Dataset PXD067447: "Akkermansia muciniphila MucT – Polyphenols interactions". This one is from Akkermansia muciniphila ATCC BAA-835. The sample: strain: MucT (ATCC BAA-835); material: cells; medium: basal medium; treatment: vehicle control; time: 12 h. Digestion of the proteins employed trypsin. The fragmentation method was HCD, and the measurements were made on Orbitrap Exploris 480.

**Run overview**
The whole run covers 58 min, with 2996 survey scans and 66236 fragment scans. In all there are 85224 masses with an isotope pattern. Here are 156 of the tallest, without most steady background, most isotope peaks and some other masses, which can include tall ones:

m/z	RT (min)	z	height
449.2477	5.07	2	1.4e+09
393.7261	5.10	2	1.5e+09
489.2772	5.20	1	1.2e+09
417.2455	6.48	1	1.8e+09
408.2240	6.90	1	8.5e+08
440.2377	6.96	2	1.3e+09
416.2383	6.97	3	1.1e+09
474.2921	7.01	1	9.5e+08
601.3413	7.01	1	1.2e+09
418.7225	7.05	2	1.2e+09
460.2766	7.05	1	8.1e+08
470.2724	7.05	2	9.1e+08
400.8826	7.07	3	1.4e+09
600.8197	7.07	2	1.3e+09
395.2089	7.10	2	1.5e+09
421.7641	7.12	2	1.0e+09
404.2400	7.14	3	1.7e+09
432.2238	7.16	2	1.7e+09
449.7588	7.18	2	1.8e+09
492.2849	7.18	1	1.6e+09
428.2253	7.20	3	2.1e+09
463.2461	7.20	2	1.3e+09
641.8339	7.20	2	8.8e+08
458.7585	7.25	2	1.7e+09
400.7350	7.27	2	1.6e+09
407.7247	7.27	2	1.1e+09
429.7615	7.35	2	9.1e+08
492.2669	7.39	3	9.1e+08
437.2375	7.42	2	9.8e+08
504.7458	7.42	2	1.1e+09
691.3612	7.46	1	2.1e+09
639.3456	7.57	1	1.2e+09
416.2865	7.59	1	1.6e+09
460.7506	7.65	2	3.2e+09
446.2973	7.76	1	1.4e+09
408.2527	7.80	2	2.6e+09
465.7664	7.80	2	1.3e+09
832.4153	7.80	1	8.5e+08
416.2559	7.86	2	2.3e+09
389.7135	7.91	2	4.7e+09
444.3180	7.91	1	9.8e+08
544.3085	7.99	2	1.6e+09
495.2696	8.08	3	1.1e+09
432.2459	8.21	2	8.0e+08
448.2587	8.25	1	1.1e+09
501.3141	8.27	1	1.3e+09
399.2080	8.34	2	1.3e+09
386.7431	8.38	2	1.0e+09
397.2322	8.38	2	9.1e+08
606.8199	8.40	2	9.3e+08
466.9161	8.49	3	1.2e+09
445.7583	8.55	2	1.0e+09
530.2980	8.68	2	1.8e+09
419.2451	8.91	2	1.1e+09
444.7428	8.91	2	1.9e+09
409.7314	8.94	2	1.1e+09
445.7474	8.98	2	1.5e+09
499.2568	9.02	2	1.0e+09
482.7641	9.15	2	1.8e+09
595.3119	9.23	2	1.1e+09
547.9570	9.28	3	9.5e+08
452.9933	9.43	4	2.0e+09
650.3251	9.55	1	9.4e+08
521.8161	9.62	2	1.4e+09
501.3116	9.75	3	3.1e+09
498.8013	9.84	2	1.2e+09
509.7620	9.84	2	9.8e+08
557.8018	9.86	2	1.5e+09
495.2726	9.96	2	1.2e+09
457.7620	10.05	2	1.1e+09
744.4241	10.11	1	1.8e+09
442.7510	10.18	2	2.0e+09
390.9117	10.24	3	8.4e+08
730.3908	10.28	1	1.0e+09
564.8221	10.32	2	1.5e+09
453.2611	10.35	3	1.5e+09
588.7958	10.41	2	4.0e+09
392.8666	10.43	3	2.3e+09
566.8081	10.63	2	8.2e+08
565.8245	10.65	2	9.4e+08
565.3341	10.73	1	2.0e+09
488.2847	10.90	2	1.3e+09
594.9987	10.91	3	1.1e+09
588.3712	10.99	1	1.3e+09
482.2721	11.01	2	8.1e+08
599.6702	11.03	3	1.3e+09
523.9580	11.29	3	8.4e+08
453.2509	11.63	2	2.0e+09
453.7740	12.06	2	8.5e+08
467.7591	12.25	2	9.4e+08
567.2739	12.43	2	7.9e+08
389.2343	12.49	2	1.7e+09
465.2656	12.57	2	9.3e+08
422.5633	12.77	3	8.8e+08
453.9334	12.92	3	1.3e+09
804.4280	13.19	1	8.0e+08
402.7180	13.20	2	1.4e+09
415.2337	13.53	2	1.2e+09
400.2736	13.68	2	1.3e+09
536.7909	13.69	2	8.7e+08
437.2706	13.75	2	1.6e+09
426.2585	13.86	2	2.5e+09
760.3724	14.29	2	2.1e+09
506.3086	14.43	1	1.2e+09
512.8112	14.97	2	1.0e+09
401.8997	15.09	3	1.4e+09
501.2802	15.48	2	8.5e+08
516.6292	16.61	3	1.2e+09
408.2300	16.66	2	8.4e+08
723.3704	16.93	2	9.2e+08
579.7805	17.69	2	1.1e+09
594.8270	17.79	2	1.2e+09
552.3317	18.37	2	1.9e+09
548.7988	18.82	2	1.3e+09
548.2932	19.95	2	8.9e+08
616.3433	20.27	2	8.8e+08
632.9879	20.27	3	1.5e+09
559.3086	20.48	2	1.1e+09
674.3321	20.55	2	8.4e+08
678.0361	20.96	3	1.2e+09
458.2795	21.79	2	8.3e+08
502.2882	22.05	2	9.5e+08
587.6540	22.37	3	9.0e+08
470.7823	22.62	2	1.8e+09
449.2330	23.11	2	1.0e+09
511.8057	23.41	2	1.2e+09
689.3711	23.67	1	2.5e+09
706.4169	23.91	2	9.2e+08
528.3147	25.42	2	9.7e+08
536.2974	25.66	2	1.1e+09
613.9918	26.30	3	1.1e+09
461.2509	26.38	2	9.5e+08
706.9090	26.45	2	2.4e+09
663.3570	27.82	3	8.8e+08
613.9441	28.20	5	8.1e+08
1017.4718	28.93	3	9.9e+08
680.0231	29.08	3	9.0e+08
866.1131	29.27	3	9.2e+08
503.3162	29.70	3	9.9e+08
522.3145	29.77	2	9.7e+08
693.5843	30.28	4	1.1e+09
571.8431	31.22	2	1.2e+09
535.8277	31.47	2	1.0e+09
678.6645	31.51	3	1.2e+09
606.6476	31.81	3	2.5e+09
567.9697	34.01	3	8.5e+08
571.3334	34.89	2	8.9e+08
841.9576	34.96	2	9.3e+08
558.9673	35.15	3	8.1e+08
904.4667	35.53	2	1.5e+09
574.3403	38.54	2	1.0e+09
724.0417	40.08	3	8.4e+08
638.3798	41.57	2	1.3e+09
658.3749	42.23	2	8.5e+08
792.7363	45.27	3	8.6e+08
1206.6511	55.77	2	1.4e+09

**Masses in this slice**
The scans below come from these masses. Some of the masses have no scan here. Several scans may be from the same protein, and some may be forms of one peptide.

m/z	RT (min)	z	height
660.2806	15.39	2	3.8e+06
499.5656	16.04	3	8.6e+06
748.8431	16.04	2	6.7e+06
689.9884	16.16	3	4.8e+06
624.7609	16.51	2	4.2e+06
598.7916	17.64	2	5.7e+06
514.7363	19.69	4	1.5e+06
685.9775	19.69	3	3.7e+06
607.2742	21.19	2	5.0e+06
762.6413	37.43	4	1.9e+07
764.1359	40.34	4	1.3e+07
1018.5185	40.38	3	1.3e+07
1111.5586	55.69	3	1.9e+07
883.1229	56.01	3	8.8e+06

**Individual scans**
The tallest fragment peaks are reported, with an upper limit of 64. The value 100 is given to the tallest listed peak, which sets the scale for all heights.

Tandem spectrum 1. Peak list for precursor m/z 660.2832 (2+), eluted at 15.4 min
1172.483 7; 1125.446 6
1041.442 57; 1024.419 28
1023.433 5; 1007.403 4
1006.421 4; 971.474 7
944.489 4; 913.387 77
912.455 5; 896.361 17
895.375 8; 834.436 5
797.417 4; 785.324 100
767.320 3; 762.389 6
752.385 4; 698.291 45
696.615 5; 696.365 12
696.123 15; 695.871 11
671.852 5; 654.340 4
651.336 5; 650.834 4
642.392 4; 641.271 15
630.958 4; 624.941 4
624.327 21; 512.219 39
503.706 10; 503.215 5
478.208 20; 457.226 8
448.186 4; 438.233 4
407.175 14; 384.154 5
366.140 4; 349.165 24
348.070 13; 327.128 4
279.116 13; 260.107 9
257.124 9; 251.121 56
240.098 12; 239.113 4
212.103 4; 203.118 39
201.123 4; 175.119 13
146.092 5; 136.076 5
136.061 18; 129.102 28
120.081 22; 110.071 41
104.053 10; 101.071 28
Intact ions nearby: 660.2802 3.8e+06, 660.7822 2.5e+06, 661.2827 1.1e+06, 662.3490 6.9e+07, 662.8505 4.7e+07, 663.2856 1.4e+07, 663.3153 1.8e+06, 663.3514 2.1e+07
Fragment matches: {"y(1)": 175.119, "y(2)": 349.165, "y(3)": 478.208, "y(4)": 641.271, "y(5)": 698.291, "y(6)": 785.324, "y(7)": 913.387, "y(8)": 1041.442, "y(9)": 1172.483, "b(2)": 279.116, "b(3)": 407.175, "y(6)-H2O": 767.320, "y(7)-H2O": 895.375, "y(7)-NH3": 896.361, "y(7)-H2O 2+": 448.186, "y(8)-H2O": 1023.433, "y(8)-NH3": 1024.419, "y(8)-H2O 2+": 512.219, "a(2)": 251.121, "internal QQ": 257.124, "internal MQ": 260.107, "Imm-Q": 101.071, "Imm-M": 104.053, "Imm-F": 120.081, "Imm-Y": 136.076}
Likeliest peptide: FMQQSGYEC[Propionamide]R, strong, 90%
Protein: Pyrophosphate--fructose 6-phosphate 1-phosphotransferase (pfp, B2UM45)

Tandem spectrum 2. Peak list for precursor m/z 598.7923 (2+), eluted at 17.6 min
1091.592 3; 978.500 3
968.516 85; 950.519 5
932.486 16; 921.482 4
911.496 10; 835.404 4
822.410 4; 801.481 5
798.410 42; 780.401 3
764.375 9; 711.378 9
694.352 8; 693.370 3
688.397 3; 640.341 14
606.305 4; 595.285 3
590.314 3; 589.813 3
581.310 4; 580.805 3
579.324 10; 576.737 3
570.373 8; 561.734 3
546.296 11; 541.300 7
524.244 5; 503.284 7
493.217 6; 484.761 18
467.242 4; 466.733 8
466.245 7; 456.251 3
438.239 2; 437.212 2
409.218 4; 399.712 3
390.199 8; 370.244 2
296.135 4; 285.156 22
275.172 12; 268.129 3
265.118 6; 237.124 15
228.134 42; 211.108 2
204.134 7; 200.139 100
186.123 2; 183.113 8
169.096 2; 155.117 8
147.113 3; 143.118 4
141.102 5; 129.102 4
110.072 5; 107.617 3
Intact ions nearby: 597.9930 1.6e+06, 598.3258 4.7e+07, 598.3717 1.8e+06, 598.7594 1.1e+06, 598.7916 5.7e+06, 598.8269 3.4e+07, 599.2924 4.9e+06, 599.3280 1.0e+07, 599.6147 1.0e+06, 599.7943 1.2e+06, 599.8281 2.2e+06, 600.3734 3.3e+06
Fragment matches: {"y(4)": 493.217, "y(5)": 606.305, "y(7)": 764.375, "y(8)": 835.404, "y(9) 2+": 466.733, "b(2)": 265.118, "a(2)": 237.124}
Likeliest peptide: YTPASALGSC[Propionamide]R, very weak, 35%
Protein: Pyrophosphate--fructose 6-phosphate 1-phosphotransferase (pfp, B2UM45), if the peptide is right

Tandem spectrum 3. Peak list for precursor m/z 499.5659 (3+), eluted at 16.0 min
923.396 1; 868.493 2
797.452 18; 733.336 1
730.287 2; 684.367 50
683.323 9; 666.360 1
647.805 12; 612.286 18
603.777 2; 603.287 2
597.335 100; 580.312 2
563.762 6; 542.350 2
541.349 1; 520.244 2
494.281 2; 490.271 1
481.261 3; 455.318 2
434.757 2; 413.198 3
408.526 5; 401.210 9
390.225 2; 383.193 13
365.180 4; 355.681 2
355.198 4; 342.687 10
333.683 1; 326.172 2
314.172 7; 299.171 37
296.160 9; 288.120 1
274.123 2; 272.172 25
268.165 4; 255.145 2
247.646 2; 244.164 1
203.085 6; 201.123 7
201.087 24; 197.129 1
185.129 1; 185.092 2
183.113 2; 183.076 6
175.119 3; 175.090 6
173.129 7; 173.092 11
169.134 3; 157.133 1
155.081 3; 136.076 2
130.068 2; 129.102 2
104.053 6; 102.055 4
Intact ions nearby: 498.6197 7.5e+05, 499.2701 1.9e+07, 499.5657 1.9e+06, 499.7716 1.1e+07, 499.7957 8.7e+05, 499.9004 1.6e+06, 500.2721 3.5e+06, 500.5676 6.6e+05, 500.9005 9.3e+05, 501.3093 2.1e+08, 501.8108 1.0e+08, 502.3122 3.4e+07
Fragment matches: {"y(1)": 175.119, "y(3)": 494.281, "y(3) 2+": 247.646, "y(5) 2+": 355.681, "y(6) 2+": 413.198, "y(8) 2+": 520.244, "y(9) 2+": 563.762, "y(10) 2+": 612.286, "y(10) 3+": 408.526, "y(11) 2+": 647.805, "y(12) 2+": 683.323, "b(2)": 203.085, "b(3)": 274.123, "y(7)-NH3": 923.396, "y(10)-H2O 2+": 603.287, "y(10)-NH3 2+": 603.777, "a(2)": 175.090, "Imm-M": 104.053, "Imm-Y": 136.076}
Likeliest peptide: MAAPSVDDTDYRR, very strong, 99%
Protein: Pyrophosphate--fructose 6-phosphate 1-phosphotransferase (pfp, B2UM45)
Further peaks fit a co-eluting peptide: EALSPVEPR (2+), giving b(2) 201.087, y(2) 272.172, b(3) 314.172, y(5) 597.335, y(6) 684.367, y(7) 797.452, y(8) 868.493

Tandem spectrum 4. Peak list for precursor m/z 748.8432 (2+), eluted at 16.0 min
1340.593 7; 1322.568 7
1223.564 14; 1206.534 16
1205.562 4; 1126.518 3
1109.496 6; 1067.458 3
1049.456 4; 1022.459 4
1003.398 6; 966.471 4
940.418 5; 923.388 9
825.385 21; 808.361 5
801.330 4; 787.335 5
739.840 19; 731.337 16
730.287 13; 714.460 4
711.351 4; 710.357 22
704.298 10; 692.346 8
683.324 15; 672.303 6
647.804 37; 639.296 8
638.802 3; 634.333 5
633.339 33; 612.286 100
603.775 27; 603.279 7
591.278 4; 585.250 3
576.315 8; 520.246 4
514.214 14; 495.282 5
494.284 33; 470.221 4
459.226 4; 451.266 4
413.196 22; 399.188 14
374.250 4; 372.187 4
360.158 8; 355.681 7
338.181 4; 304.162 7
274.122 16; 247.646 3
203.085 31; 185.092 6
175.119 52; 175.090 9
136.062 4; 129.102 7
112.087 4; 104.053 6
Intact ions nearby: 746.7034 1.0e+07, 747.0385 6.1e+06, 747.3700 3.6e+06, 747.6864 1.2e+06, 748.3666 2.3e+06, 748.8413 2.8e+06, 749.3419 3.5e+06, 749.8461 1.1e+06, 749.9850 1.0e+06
The same neutral mass as scan 3, in a different charge state and at about the same time. The peaks in common include scan 3's b(3), y(1), y(3), y(6) 2+, y(8) 2+, y(10) 2+, y(11) 2+ and y(12) 2+.
Fragment matches: {"y(1)": 175.119, "y(3)": 494.284, "y(5)": 710.357, "y(6)": 825.385, "y(6) 2+": 413.196, "y(7)": 940.418, "y(8) 2+": 520.246, "y(9)": 1126.518, "y(10)": 1223.564, "y(10) 2+": 612.286, "y(11) 2+": 647.804, "y(12) 2+": 683.324, "b(2)": 203.085, "b(3)": 274.122, "b(7)": 672.303, "b(8)": 787.335, "b(10)": 1003.398, "b(12)": 1322.568, "y(5)-H2O": 692.346, "y(6)-NH3": 808.361, "y(7)-NH3": 923.388, "y(8)-NH3": 1022.459, "y(10)-H2O": 1205.562, "y(10)-NH3": 1206.534, "y(10)-H2O 2+": 603.279, "y(10)-NH3 2+": 603.775, "y(11)-H2O 2+": 638.802, "y(11)-NH3 2+": 639.296, "a(2)": 175.090, "parent-H2O 2+": 739.840, "internal PS": 185.092, "internal PSVD": 399.188, "internal PSVDD": 514.214, "Imm-M": 104.053, "Imm-R-NH3": 112.087}
Likeliest peptide: MAAPSVDDTDYRR, very strong, 99%
Protein: Pyrophosphate--fructose 6-phosphate 1-phosphotransferase (pfp, B2UM45)

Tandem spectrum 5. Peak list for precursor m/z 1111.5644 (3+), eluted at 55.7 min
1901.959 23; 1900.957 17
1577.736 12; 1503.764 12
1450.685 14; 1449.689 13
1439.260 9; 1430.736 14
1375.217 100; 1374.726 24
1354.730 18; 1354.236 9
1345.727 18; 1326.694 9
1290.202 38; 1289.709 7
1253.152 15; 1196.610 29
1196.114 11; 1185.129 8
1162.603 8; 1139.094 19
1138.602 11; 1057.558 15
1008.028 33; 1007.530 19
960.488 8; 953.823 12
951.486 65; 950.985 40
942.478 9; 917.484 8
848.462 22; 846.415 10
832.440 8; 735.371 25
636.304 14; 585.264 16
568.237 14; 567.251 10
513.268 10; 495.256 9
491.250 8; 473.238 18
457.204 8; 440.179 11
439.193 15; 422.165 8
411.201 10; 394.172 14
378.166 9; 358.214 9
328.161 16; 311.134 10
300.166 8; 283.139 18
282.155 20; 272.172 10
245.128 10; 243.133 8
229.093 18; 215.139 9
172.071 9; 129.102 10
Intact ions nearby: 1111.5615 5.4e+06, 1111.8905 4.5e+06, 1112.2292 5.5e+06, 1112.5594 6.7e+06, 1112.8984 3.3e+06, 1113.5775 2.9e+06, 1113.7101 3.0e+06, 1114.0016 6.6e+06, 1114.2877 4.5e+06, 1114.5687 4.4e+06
Fragment matches: {"y(2)": 272.172, "y(7)": 832.440, "y(8)": 960.488, "y(13)": 1449.689, "y(14)": 1577.736, "y(17)": 1900.957, "y(17) 2+": 950.985, "y(18) 2+": 1007.530, "y(20) 2+": 1138.602, "y(21) 2+": 1196.114, "y(24) 2+": 1374.726, "b(2)": 172.071, "b(3)": 229.093, "b(4)": 328.161, "b(5)": 457.204, "b(6)": 585.264, "b(9)": 942.478, "b(4)-NH3": 311.134, "b(5)-H2O": 439.193, "b(5)-NH3": 440.179, "b(6)-H2O": 567.251, "b(6)-NH3": 568.237, "a(4)": 300.166, "internal PFI": 358.214, "internal DYV": 378.166, "internal PFID": 473.238, "internal IDYV": 491.250, "internal PFIDY": 636.304, "internal PFIDYV": 735.371, "y(17) 2+ isotope": 951.486, "y(18) 2+ isotope": 1008.028, "y(20) 2+ isotope": 1139.094, "y(21) 2+ isotope": 1196.610, "y(13) isotope": 1450.685, "y(17) isotope": 1901.959}
Likeliest peptide: GNGVEQPFIDYVLPLIQGETAMQKECSLPR, strong, 90%
Protein: Pyrophosphate--fructose 6-phosphate 1-phosphotransferase (pfp, B2UM45)

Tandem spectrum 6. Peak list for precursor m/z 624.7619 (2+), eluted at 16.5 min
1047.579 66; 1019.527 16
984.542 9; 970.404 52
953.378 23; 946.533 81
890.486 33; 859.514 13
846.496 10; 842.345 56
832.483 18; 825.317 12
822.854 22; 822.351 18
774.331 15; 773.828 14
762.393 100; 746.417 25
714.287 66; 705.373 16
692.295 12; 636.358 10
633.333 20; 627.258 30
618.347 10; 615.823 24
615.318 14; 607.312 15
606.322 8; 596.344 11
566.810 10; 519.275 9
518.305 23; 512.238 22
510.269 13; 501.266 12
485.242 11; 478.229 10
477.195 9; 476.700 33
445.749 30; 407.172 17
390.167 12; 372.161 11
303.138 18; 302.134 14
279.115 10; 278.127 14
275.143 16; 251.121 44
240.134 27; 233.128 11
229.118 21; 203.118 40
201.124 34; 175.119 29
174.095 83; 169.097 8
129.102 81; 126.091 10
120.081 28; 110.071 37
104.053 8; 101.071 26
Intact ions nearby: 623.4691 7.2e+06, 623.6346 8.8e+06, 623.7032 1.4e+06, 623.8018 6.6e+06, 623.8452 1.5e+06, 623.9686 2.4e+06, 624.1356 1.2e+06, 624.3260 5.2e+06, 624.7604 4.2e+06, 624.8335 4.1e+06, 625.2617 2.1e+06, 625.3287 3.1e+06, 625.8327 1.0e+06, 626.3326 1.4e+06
Compared with scan 1, the neutral mass is about 71.04 Da lighter. Recurring here: scan 1's b(2), b(3) and y(1). Moved by the same mass: that scan's y(2) to 278.127, y(5) to 627.258, y(6) to 714.287, y(8) to 970.404.
Fragment matches: {"y(1)": 175.119, "y(2)": 278.127, "y(5)": 627.258, "y(6)": 714.287, "y(8)": 970.404, "b(2)": 279.115, "b(3)": 407.172, "b(7)": 842.345, "y(8)-H2O 2+": 476.700, "y(8)-NH3 2+": 477.195, "b(7)-NH3": 825.317, "b(8)-H2O": 953.378, "a(2)": 251.121, "Imm-Q": 101.071, "Imm-M": 104.053, "Imm-F": 120.081}
Likeliest peptide: FMQQSGYECR, very strong, 99%
Protein: Pyrophosphate--fructose 6-phosphate 1-phosphotransferase (pfp, B2UM45)

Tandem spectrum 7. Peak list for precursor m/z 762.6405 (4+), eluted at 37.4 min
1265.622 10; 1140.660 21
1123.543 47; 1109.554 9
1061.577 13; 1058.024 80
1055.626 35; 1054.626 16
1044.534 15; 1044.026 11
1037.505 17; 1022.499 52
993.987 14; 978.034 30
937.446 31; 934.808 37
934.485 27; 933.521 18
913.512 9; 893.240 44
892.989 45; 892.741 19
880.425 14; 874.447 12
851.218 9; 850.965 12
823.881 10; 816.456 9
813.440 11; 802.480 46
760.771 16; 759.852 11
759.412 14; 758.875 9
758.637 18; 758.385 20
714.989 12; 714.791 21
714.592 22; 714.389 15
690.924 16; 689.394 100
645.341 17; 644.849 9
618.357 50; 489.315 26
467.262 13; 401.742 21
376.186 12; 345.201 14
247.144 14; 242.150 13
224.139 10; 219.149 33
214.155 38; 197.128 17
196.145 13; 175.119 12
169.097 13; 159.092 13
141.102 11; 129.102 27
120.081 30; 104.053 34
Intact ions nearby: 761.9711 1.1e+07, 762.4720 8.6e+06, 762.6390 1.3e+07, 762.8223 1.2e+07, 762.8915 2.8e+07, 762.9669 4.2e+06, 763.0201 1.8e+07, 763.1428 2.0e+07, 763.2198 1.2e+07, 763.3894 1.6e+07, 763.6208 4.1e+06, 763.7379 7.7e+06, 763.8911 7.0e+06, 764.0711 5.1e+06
Fragment matches: {"y(1)": 175.119, "y(4)": 489.315, "y(5)": 618.357, "y(6)": 689.394, "y(6) 2+": 345.201, "y(7)": 802.480, "y(7) 2+": 401.742, "y(8)": 933.521, "y(8) 2+": 467.262, "y(10)": 1061.577, "b(2)": 247.144, "b(14) 2+": 759.852, "b(15) 2+": 823.881, "b(16) 2+": 880.425, "b(18) 2+": 937.446, "b(19) 2+": 993.987, "b(20) 2+": 1022.499, "b(21) 2+": 1058.024, "b(22) 2+": 1123.543, "a(2)": 219.149, "parent-NH3 4+": 758.385, "internal QL-CO": 214.155, "internal QL": 242.150, "Imm-M": 104.053, "Imm-F": 120.081, "parent-NH3 4+ isotope": 758.637}
Likeliest peptide: FVAESGDRDVFGHTQLGGLGAMLAESVKR, strong, 90%
Protein: Pyrophosphate--fructose 6-phosphate 1-phosphotransferase (pfp, B2UM45)

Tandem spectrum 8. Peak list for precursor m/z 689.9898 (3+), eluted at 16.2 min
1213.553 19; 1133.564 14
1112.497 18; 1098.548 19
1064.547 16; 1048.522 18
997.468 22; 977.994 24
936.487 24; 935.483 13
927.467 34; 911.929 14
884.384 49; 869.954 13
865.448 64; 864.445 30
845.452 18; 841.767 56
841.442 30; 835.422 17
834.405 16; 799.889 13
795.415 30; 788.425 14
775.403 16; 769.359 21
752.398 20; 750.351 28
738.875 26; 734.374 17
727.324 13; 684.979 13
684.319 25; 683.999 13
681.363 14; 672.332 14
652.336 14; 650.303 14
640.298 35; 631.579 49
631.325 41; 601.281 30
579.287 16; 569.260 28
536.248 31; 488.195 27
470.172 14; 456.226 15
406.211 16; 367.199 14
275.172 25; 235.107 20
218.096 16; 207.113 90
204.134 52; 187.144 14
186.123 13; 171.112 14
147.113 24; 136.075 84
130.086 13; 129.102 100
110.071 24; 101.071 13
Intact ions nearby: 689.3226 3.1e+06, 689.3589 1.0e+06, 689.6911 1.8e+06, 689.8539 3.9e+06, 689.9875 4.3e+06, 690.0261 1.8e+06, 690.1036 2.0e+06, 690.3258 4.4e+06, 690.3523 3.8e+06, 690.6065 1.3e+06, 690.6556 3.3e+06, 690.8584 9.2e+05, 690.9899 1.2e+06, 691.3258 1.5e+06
Fragment matches: {"y(1)": 147.113, "y(2)": 204.134, "y(3)": 275.172, "y(4)": 406.211, "y(7)": 769.359, "y(8)": 884.384, "y(9)": 997.468, "y(10)": 1112.497, "y(11)": 1213.553, "y(15) 2+": 799.889, "y(16) 3+": 579.287, "y(17) 2+": 911.929, "b(5)": 569.260, "b(6)": 640.298, "b(7)": 727.324, "b(10) 2+": 536.248, "b(12) 2+": 650.303, "b(14) 2+": 750.351, "y(1)-H2O": 129.102, "y(1)-NH3": 130.086, "y(2)-H2O": 186.123, "a(2)": 218.096, "parent-NH3 3+": 684.319, "Imm-H": 110.071, "Imm-Y": 136.075}
Likeliest peptide: C[Propionamide]ASHVASKTDIDEAYMAGK, moderate, 70%
Protein: Pyrophosphate--fructose 6-phosphate 1-phosphotransferase (pfp, B2UM45), if the peptide is right

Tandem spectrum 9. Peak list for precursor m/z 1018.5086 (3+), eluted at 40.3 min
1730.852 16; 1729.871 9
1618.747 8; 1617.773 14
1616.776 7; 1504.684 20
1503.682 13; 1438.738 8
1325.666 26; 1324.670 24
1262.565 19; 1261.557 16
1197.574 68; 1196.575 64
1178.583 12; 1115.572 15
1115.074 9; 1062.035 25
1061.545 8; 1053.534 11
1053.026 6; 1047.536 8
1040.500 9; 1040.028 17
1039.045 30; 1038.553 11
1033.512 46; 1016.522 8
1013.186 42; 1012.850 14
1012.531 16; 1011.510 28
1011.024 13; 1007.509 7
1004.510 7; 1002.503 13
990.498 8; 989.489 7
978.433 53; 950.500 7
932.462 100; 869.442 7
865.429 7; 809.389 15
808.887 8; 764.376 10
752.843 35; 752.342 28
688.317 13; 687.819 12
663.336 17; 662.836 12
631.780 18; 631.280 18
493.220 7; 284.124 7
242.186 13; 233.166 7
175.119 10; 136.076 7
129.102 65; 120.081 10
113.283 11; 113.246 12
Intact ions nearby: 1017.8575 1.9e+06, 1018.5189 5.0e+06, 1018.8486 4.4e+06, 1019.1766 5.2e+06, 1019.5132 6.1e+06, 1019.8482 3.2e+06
Fragment matches: {"y(1)": 175.119, "y(4)": 493.220, "y(7)": 764.376, "y(9)": 932.462, "y(10)": 1033.512, "y(11)": 1196.575, "y(12)": 1324.670, "y(12) 2+": 662.836, "y(19) 2+": 1038.553, "b(8)": 978.433, "b(11)": 1261.557, "b(11) 2+": 631.280, "b(12) 2+": 687.819, "b(13)": 1503.682, "b(13) 2+": 752.342, "b(14)": 1616.776, "b(14) 2+": 808.887, "b(15)": 1729.871, "b(15) 2+": 865.429, "b(18) 2+": 1061.545, "b(17)-NH3 2+": 1002.503, "b(18)-NH3 2+": 1053.026, "a(2)": 233.166, "internal LK": 242.186, "internal PGE": 284.124, "Imm-F": 120.081, "Imm-Y": 136.076, "b(11) 2+ isotope": 631.780, "y(12) 2+ isotope": 663.336, "b(12) 2+ isotope": 688.317, "b(13) 2+ isotope": 752.843, "b(18)-NH3 2+ isotope": 1053.534, "y(11) isotope": 1197.574, "b(11) isotope": 1262.565, "y(12) isotope": 1325.666, "b(13) isotope": 1504.684, "b(14) isotope": 1617.773}
Likeliest peptide: LFDMAREDPGELELLKYTPASALGSC[Propionamide]R, weak, 40%
Protein: Pyrophosphate--fructose 6-phosphate 1-phosphotransferase (pfp, B2UM45), if the peptide is right

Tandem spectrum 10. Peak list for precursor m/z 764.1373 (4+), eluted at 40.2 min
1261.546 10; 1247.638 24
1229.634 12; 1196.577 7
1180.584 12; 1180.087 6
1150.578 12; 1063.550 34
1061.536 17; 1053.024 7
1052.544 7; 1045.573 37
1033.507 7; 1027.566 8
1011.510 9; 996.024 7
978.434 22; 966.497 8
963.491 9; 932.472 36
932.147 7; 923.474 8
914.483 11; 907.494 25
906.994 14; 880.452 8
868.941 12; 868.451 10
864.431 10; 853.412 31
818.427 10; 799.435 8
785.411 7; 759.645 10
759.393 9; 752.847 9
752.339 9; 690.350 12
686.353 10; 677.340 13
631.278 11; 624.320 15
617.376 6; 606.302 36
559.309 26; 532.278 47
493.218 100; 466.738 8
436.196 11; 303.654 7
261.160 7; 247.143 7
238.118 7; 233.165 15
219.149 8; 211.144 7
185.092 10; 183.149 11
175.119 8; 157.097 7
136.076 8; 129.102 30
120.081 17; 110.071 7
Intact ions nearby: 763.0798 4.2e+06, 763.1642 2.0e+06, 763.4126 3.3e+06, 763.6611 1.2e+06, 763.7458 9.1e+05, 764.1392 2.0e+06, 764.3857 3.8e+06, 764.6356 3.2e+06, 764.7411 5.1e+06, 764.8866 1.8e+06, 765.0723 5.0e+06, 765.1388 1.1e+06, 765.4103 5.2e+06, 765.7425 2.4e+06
Fragment matches: {"y(1)": 175.119, "y(3)": 436.196, "y(4)": 493.218, "y(5)": 606.302, "y(5) 2+": 303.654, "y(6)": 677.340, "y(9)": 932.472, "y(9) 2+": 466.738, "y(10)": 1033.507, "y(11)": 1196.577, "b(2)": 261.160, "b(8)": 978.434, "b(11)": 1261.546, "b(11) 2+": 631.278, "b(13) 2+": 752.339, "b(18) 2+": 1061.536, "y(22)-H2O 2+": 1229.634, "b(18)-NH3 2+": 1053.024, "b(21)-H2O 2+": 1180.087, "b(21)-NH3 2+": 1180.584, "a(2)": 233.165, "Imm-F": 120.081, "Imm-Y": 136.076, "b(13) 2+ isotope": 752.847}
Likeliest peptide: LFDMAREDPGELELLKYTPASALGSC[Propionamide]R, weak, 40%
Protein: Pyrophosphate--fructose 6-phosphate 1-phosphotransferase (pfp, B2UM45), if the peptide is right

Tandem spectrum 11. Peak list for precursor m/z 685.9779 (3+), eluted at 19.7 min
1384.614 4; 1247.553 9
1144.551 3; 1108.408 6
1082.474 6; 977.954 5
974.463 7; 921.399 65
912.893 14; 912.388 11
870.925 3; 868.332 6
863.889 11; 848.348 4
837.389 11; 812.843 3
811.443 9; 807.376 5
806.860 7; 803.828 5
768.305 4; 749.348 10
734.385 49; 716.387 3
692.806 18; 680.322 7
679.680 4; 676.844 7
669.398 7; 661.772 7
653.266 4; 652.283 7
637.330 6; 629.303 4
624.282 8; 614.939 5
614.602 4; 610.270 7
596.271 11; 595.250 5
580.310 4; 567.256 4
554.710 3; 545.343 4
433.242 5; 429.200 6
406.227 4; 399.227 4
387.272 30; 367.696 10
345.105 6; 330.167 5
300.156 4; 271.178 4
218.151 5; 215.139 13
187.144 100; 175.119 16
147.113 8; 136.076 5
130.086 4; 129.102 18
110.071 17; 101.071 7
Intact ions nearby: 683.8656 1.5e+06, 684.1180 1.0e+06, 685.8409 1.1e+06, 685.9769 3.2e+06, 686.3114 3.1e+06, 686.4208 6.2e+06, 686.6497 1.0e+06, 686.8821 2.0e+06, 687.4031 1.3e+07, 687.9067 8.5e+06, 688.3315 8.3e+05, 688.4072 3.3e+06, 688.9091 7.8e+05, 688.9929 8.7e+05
Fragment matches: {"y(1)": 147.113, "y(2)": 218.151, "y(5)": 433.242, "y(6)": 580.310, "y(7)": 637.330, "y(8)": 734.385, "y(8) 2+": 367.696, "y(9)": 837.389, "y(10)": 974.463, "y(13)": 1247.553, "y(13) 2+": 624.282, "y(14)": 1384.614, "y(14) 2+": 692.806, "y(15) 2+": 749.348, "y(16) 2+": 806.860, "y(17) 2+": 863.889, "y(18) 2+": 921.399, "y(18) 3+": 614.602, "y(19) 2+": 977.954, "b(2)": 215.139, "b(3)": 330.167, "b(10)": 1082.474, "b(11) 2+": 610.270, "b(12) 2+": 661.772, "y(1)-H2O": 129.102, "y(1)-NH3": 130.086, "y(3)-H2O": 271.178, "y(8)-H2O": 716.387, "y(18)-H2O 2+": 912.388, "y(18)-NH3 2+": 912.893, "b(12)-NH3 2+": 653.266, "b(15)-NH3 2+": 803.828, "a(2)": 187.144, "internal DND": 345.105, "Imm-H": 110.071, "y(18) 3+ isotope": 614.939}
Likeliest peptide: TIDNDLHGTDHCPGFGSAAK, very strong, 99%
Protein: Pyrophosphate--fructose 6-phosphate 1-phosphotransferase (pfp, B2UM45)

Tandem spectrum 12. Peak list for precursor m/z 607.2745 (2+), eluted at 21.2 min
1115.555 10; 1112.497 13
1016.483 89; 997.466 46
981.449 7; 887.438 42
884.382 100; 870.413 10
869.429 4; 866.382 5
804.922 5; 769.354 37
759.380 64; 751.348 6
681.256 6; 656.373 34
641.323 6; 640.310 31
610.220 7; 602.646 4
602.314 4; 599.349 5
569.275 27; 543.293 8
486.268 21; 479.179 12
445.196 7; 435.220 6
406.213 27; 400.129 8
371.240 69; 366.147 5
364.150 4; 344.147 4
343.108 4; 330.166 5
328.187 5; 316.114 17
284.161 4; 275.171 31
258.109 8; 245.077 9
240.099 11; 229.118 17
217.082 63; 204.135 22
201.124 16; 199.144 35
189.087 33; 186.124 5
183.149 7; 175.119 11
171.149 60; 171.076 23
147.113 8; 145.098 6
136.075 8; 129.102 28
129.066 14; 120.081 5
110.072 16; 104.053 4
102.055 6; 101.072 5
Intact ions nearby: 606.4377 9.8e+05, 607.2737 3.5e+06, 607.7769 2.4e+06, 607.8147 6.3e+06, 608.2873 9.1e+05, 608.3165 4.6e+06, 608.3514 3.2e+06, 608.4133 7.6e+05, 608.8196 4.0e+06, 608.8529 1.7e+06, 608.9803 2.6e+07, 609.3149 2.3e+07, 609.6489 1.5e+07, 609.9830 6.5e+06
Fragment matches: {"y(1)": 147.113, "y(2)": 204.135, "y(3)": 275.171, "y(4)": 406.213, "y(5)": 569.275, "y(6)": 640.310, "y(7)": 769.354, "y(8)": 884.382, "y(9)": 997.466, "y(10)": 1112.497, "b(2)": 217.082, "b(3)": 330.166, "b(4)": 445.196, "y(1)-H2O": 129.102, "y(2)-H2O": 186.124, "y(7)-H2O": 751.348, "a(2)": 189.087, "internal DEA": 316.114, "internal DID": 344.147, "internal EAY": 364.150, "internal AYM": 366.147, "internal DEAY": 479.179, "Imm-E": 102.055, "Imm-M": 104.053, "Imm-Y": 136.075}
Likeliest peptide: TDIDEAYMAGK, very strong, 99%
Protein: Pyrophosphate--fructose 6-phosphate 1-phosphotransferase (pfp, B2UM45)
Further peaks fit a co-eluting peptide: VVEQCGLDPVR (2+), giving y(1) 175.119, b(2) 199.144, b(3) 328.187, y(3) 371.240, y(4) 486.268, y(5) 599.349, y(6) 656.373, y(7) 759.380, y(8) 887.438, y(9) 1016.483, y(10) 1115.555

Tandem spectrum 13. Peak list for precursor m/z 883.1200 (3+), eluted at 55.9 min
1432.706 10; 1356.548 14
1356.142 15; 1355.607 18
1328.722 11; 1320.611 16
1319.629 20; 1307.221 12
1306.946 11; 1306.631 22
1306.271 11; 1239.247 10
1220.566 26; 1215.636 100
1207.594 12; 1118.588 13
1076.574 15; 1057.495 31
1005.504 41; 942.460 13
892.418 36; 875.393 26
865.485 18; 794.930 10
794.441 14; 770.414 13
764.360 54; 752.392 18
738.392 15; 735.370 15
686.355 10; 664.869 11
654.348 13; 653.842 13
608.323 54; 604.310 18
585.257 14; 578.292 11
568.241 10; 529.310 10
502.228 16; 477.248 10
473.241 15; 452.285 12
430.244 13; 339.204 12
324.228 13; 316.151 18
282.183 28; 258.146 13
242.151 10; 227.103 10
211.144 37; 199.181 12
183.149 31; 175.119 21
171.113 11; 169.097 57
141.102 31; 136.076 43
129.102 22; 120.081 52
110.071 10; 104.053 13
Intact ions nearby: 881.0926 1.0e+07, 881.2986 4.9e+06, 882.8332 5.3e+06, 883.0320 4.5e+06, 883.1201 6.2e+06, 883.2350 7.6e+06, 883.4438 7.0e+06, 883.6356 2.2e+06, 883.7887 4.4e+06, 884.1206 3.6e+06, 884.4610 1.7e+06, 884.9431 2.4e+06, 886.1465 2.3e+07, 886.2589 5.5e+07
Relative to scan 5, this peptide measures about 685.33 Da lighter. Shared peaks include scan 5's b(6) and b(9). Shifted by that mass, divided by the ion's charge: scan 5's y(13) to 764.360 (y(7) here), y(14) to 892.418 (y(8) here), y(17) to 1215.636 (y(11) here), y(17) 2+ to 608.323 (y(11) 2+ here), y(18) 2+ to 664.869 (y(12) 2+ here).
Fragment matches: {"y(4)": 477.248, "y(5)": 578.292, "y(7)": 764.360, "y(8)": 892.418, "y(9)": 1005.504, "y(10)": 1118.588, "y(11)": 1215.636, "y(11) 2+": 608.323, "y(12)": 1328.722, "y(12) 2+": 664.869, "b(6)": 585.257, "b(9)": 942.460, "b(10)": 1057.495, "b(11)": 1220.566, "b(12)": 1319.629, "b(13)": 1432.706, "y(1)-H2O": 129.102, "y(2)-NH3": 258.146, "y(8)-NH3": 875.393, "b(6)-NH3": 568.241, "internal LP-CO": 183.149, "internal LP": 211.144, "internal IQ": 242.151, "internal LPL": 324.228, "internal PLIQ": 452.285, "internal PFID": 473.241, "internal EQPF": 502.228, "internal PFIDYV": 735.370, "Imm-M": 104.053, "Imm-F": 120.081, "Imm-Y": 136.076}
Likeliest peptide: GNGVEQPFIDYVLPLIQGETAMQK, very strong, 99%
Protein: Pyrophosphate--fructose 6-phosphate 1-phosphotransferase (pfp, B2UM45)

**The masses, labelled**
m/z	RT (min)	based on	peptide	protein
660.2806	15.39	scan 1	FMQQSGYEC[Propionamide]R	pfp
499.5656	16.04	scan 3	MAAPSVDDTDYRR	pfp
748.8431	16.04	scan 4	MAAPSVDDTDYRR	pfp
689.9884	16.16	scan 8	C[Propionamide]ASHVASKTDIDEAYMAGK (uncertain)	pfp, if the peptide is right
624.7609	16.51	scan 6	FMQQSGYECR	pfp
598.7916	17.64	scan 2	YTPASALGSC[Propionamide]R (only a guess)	pfp, if the peptide is right
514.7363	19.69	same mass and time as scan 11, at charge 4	TIDNDLHGTDHCPGFGSAAK	pfp
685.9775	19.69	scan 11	TIDNDLHGTDHCPGFGSAAK	pfp
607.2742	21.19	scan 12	TDIDEAYMAGK	pfp
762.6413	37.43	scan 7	FVAESGDRDVFGHTQLGGLGAMLAESVKR	pfp
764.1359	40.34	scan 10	LFDMAREDPGELELLKYTPASALGSC[Propionamide]R (only a guess)	pfp, if the peptide is right
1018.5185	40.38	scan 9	LFDMAREDPGELELLKYTPASALGSC[Propionamide]R (only a guess)	pfp, if the peptide is right
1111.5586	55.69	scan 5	GNGVEQPFIDYVLPLIQGETAMQKECSLPR	pfp
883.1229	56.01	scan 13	GNGVEQPFIDYVLPLIQGETAMQK	pfp

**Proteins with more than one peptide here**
- Scans 1, 3, 4, 5, 6, 7, 11, 12 and 13: 7 peptides of Pyrophosphate--fructose 6-phosphate 1-phosphotransferase (pfp, B2UM45). These scans cover residues 84-96, 127-136, 143-162, 254-282, 307-317 and 371-400 of its 414 residues. Scans 2, 8, 9 and 10 may belong here too.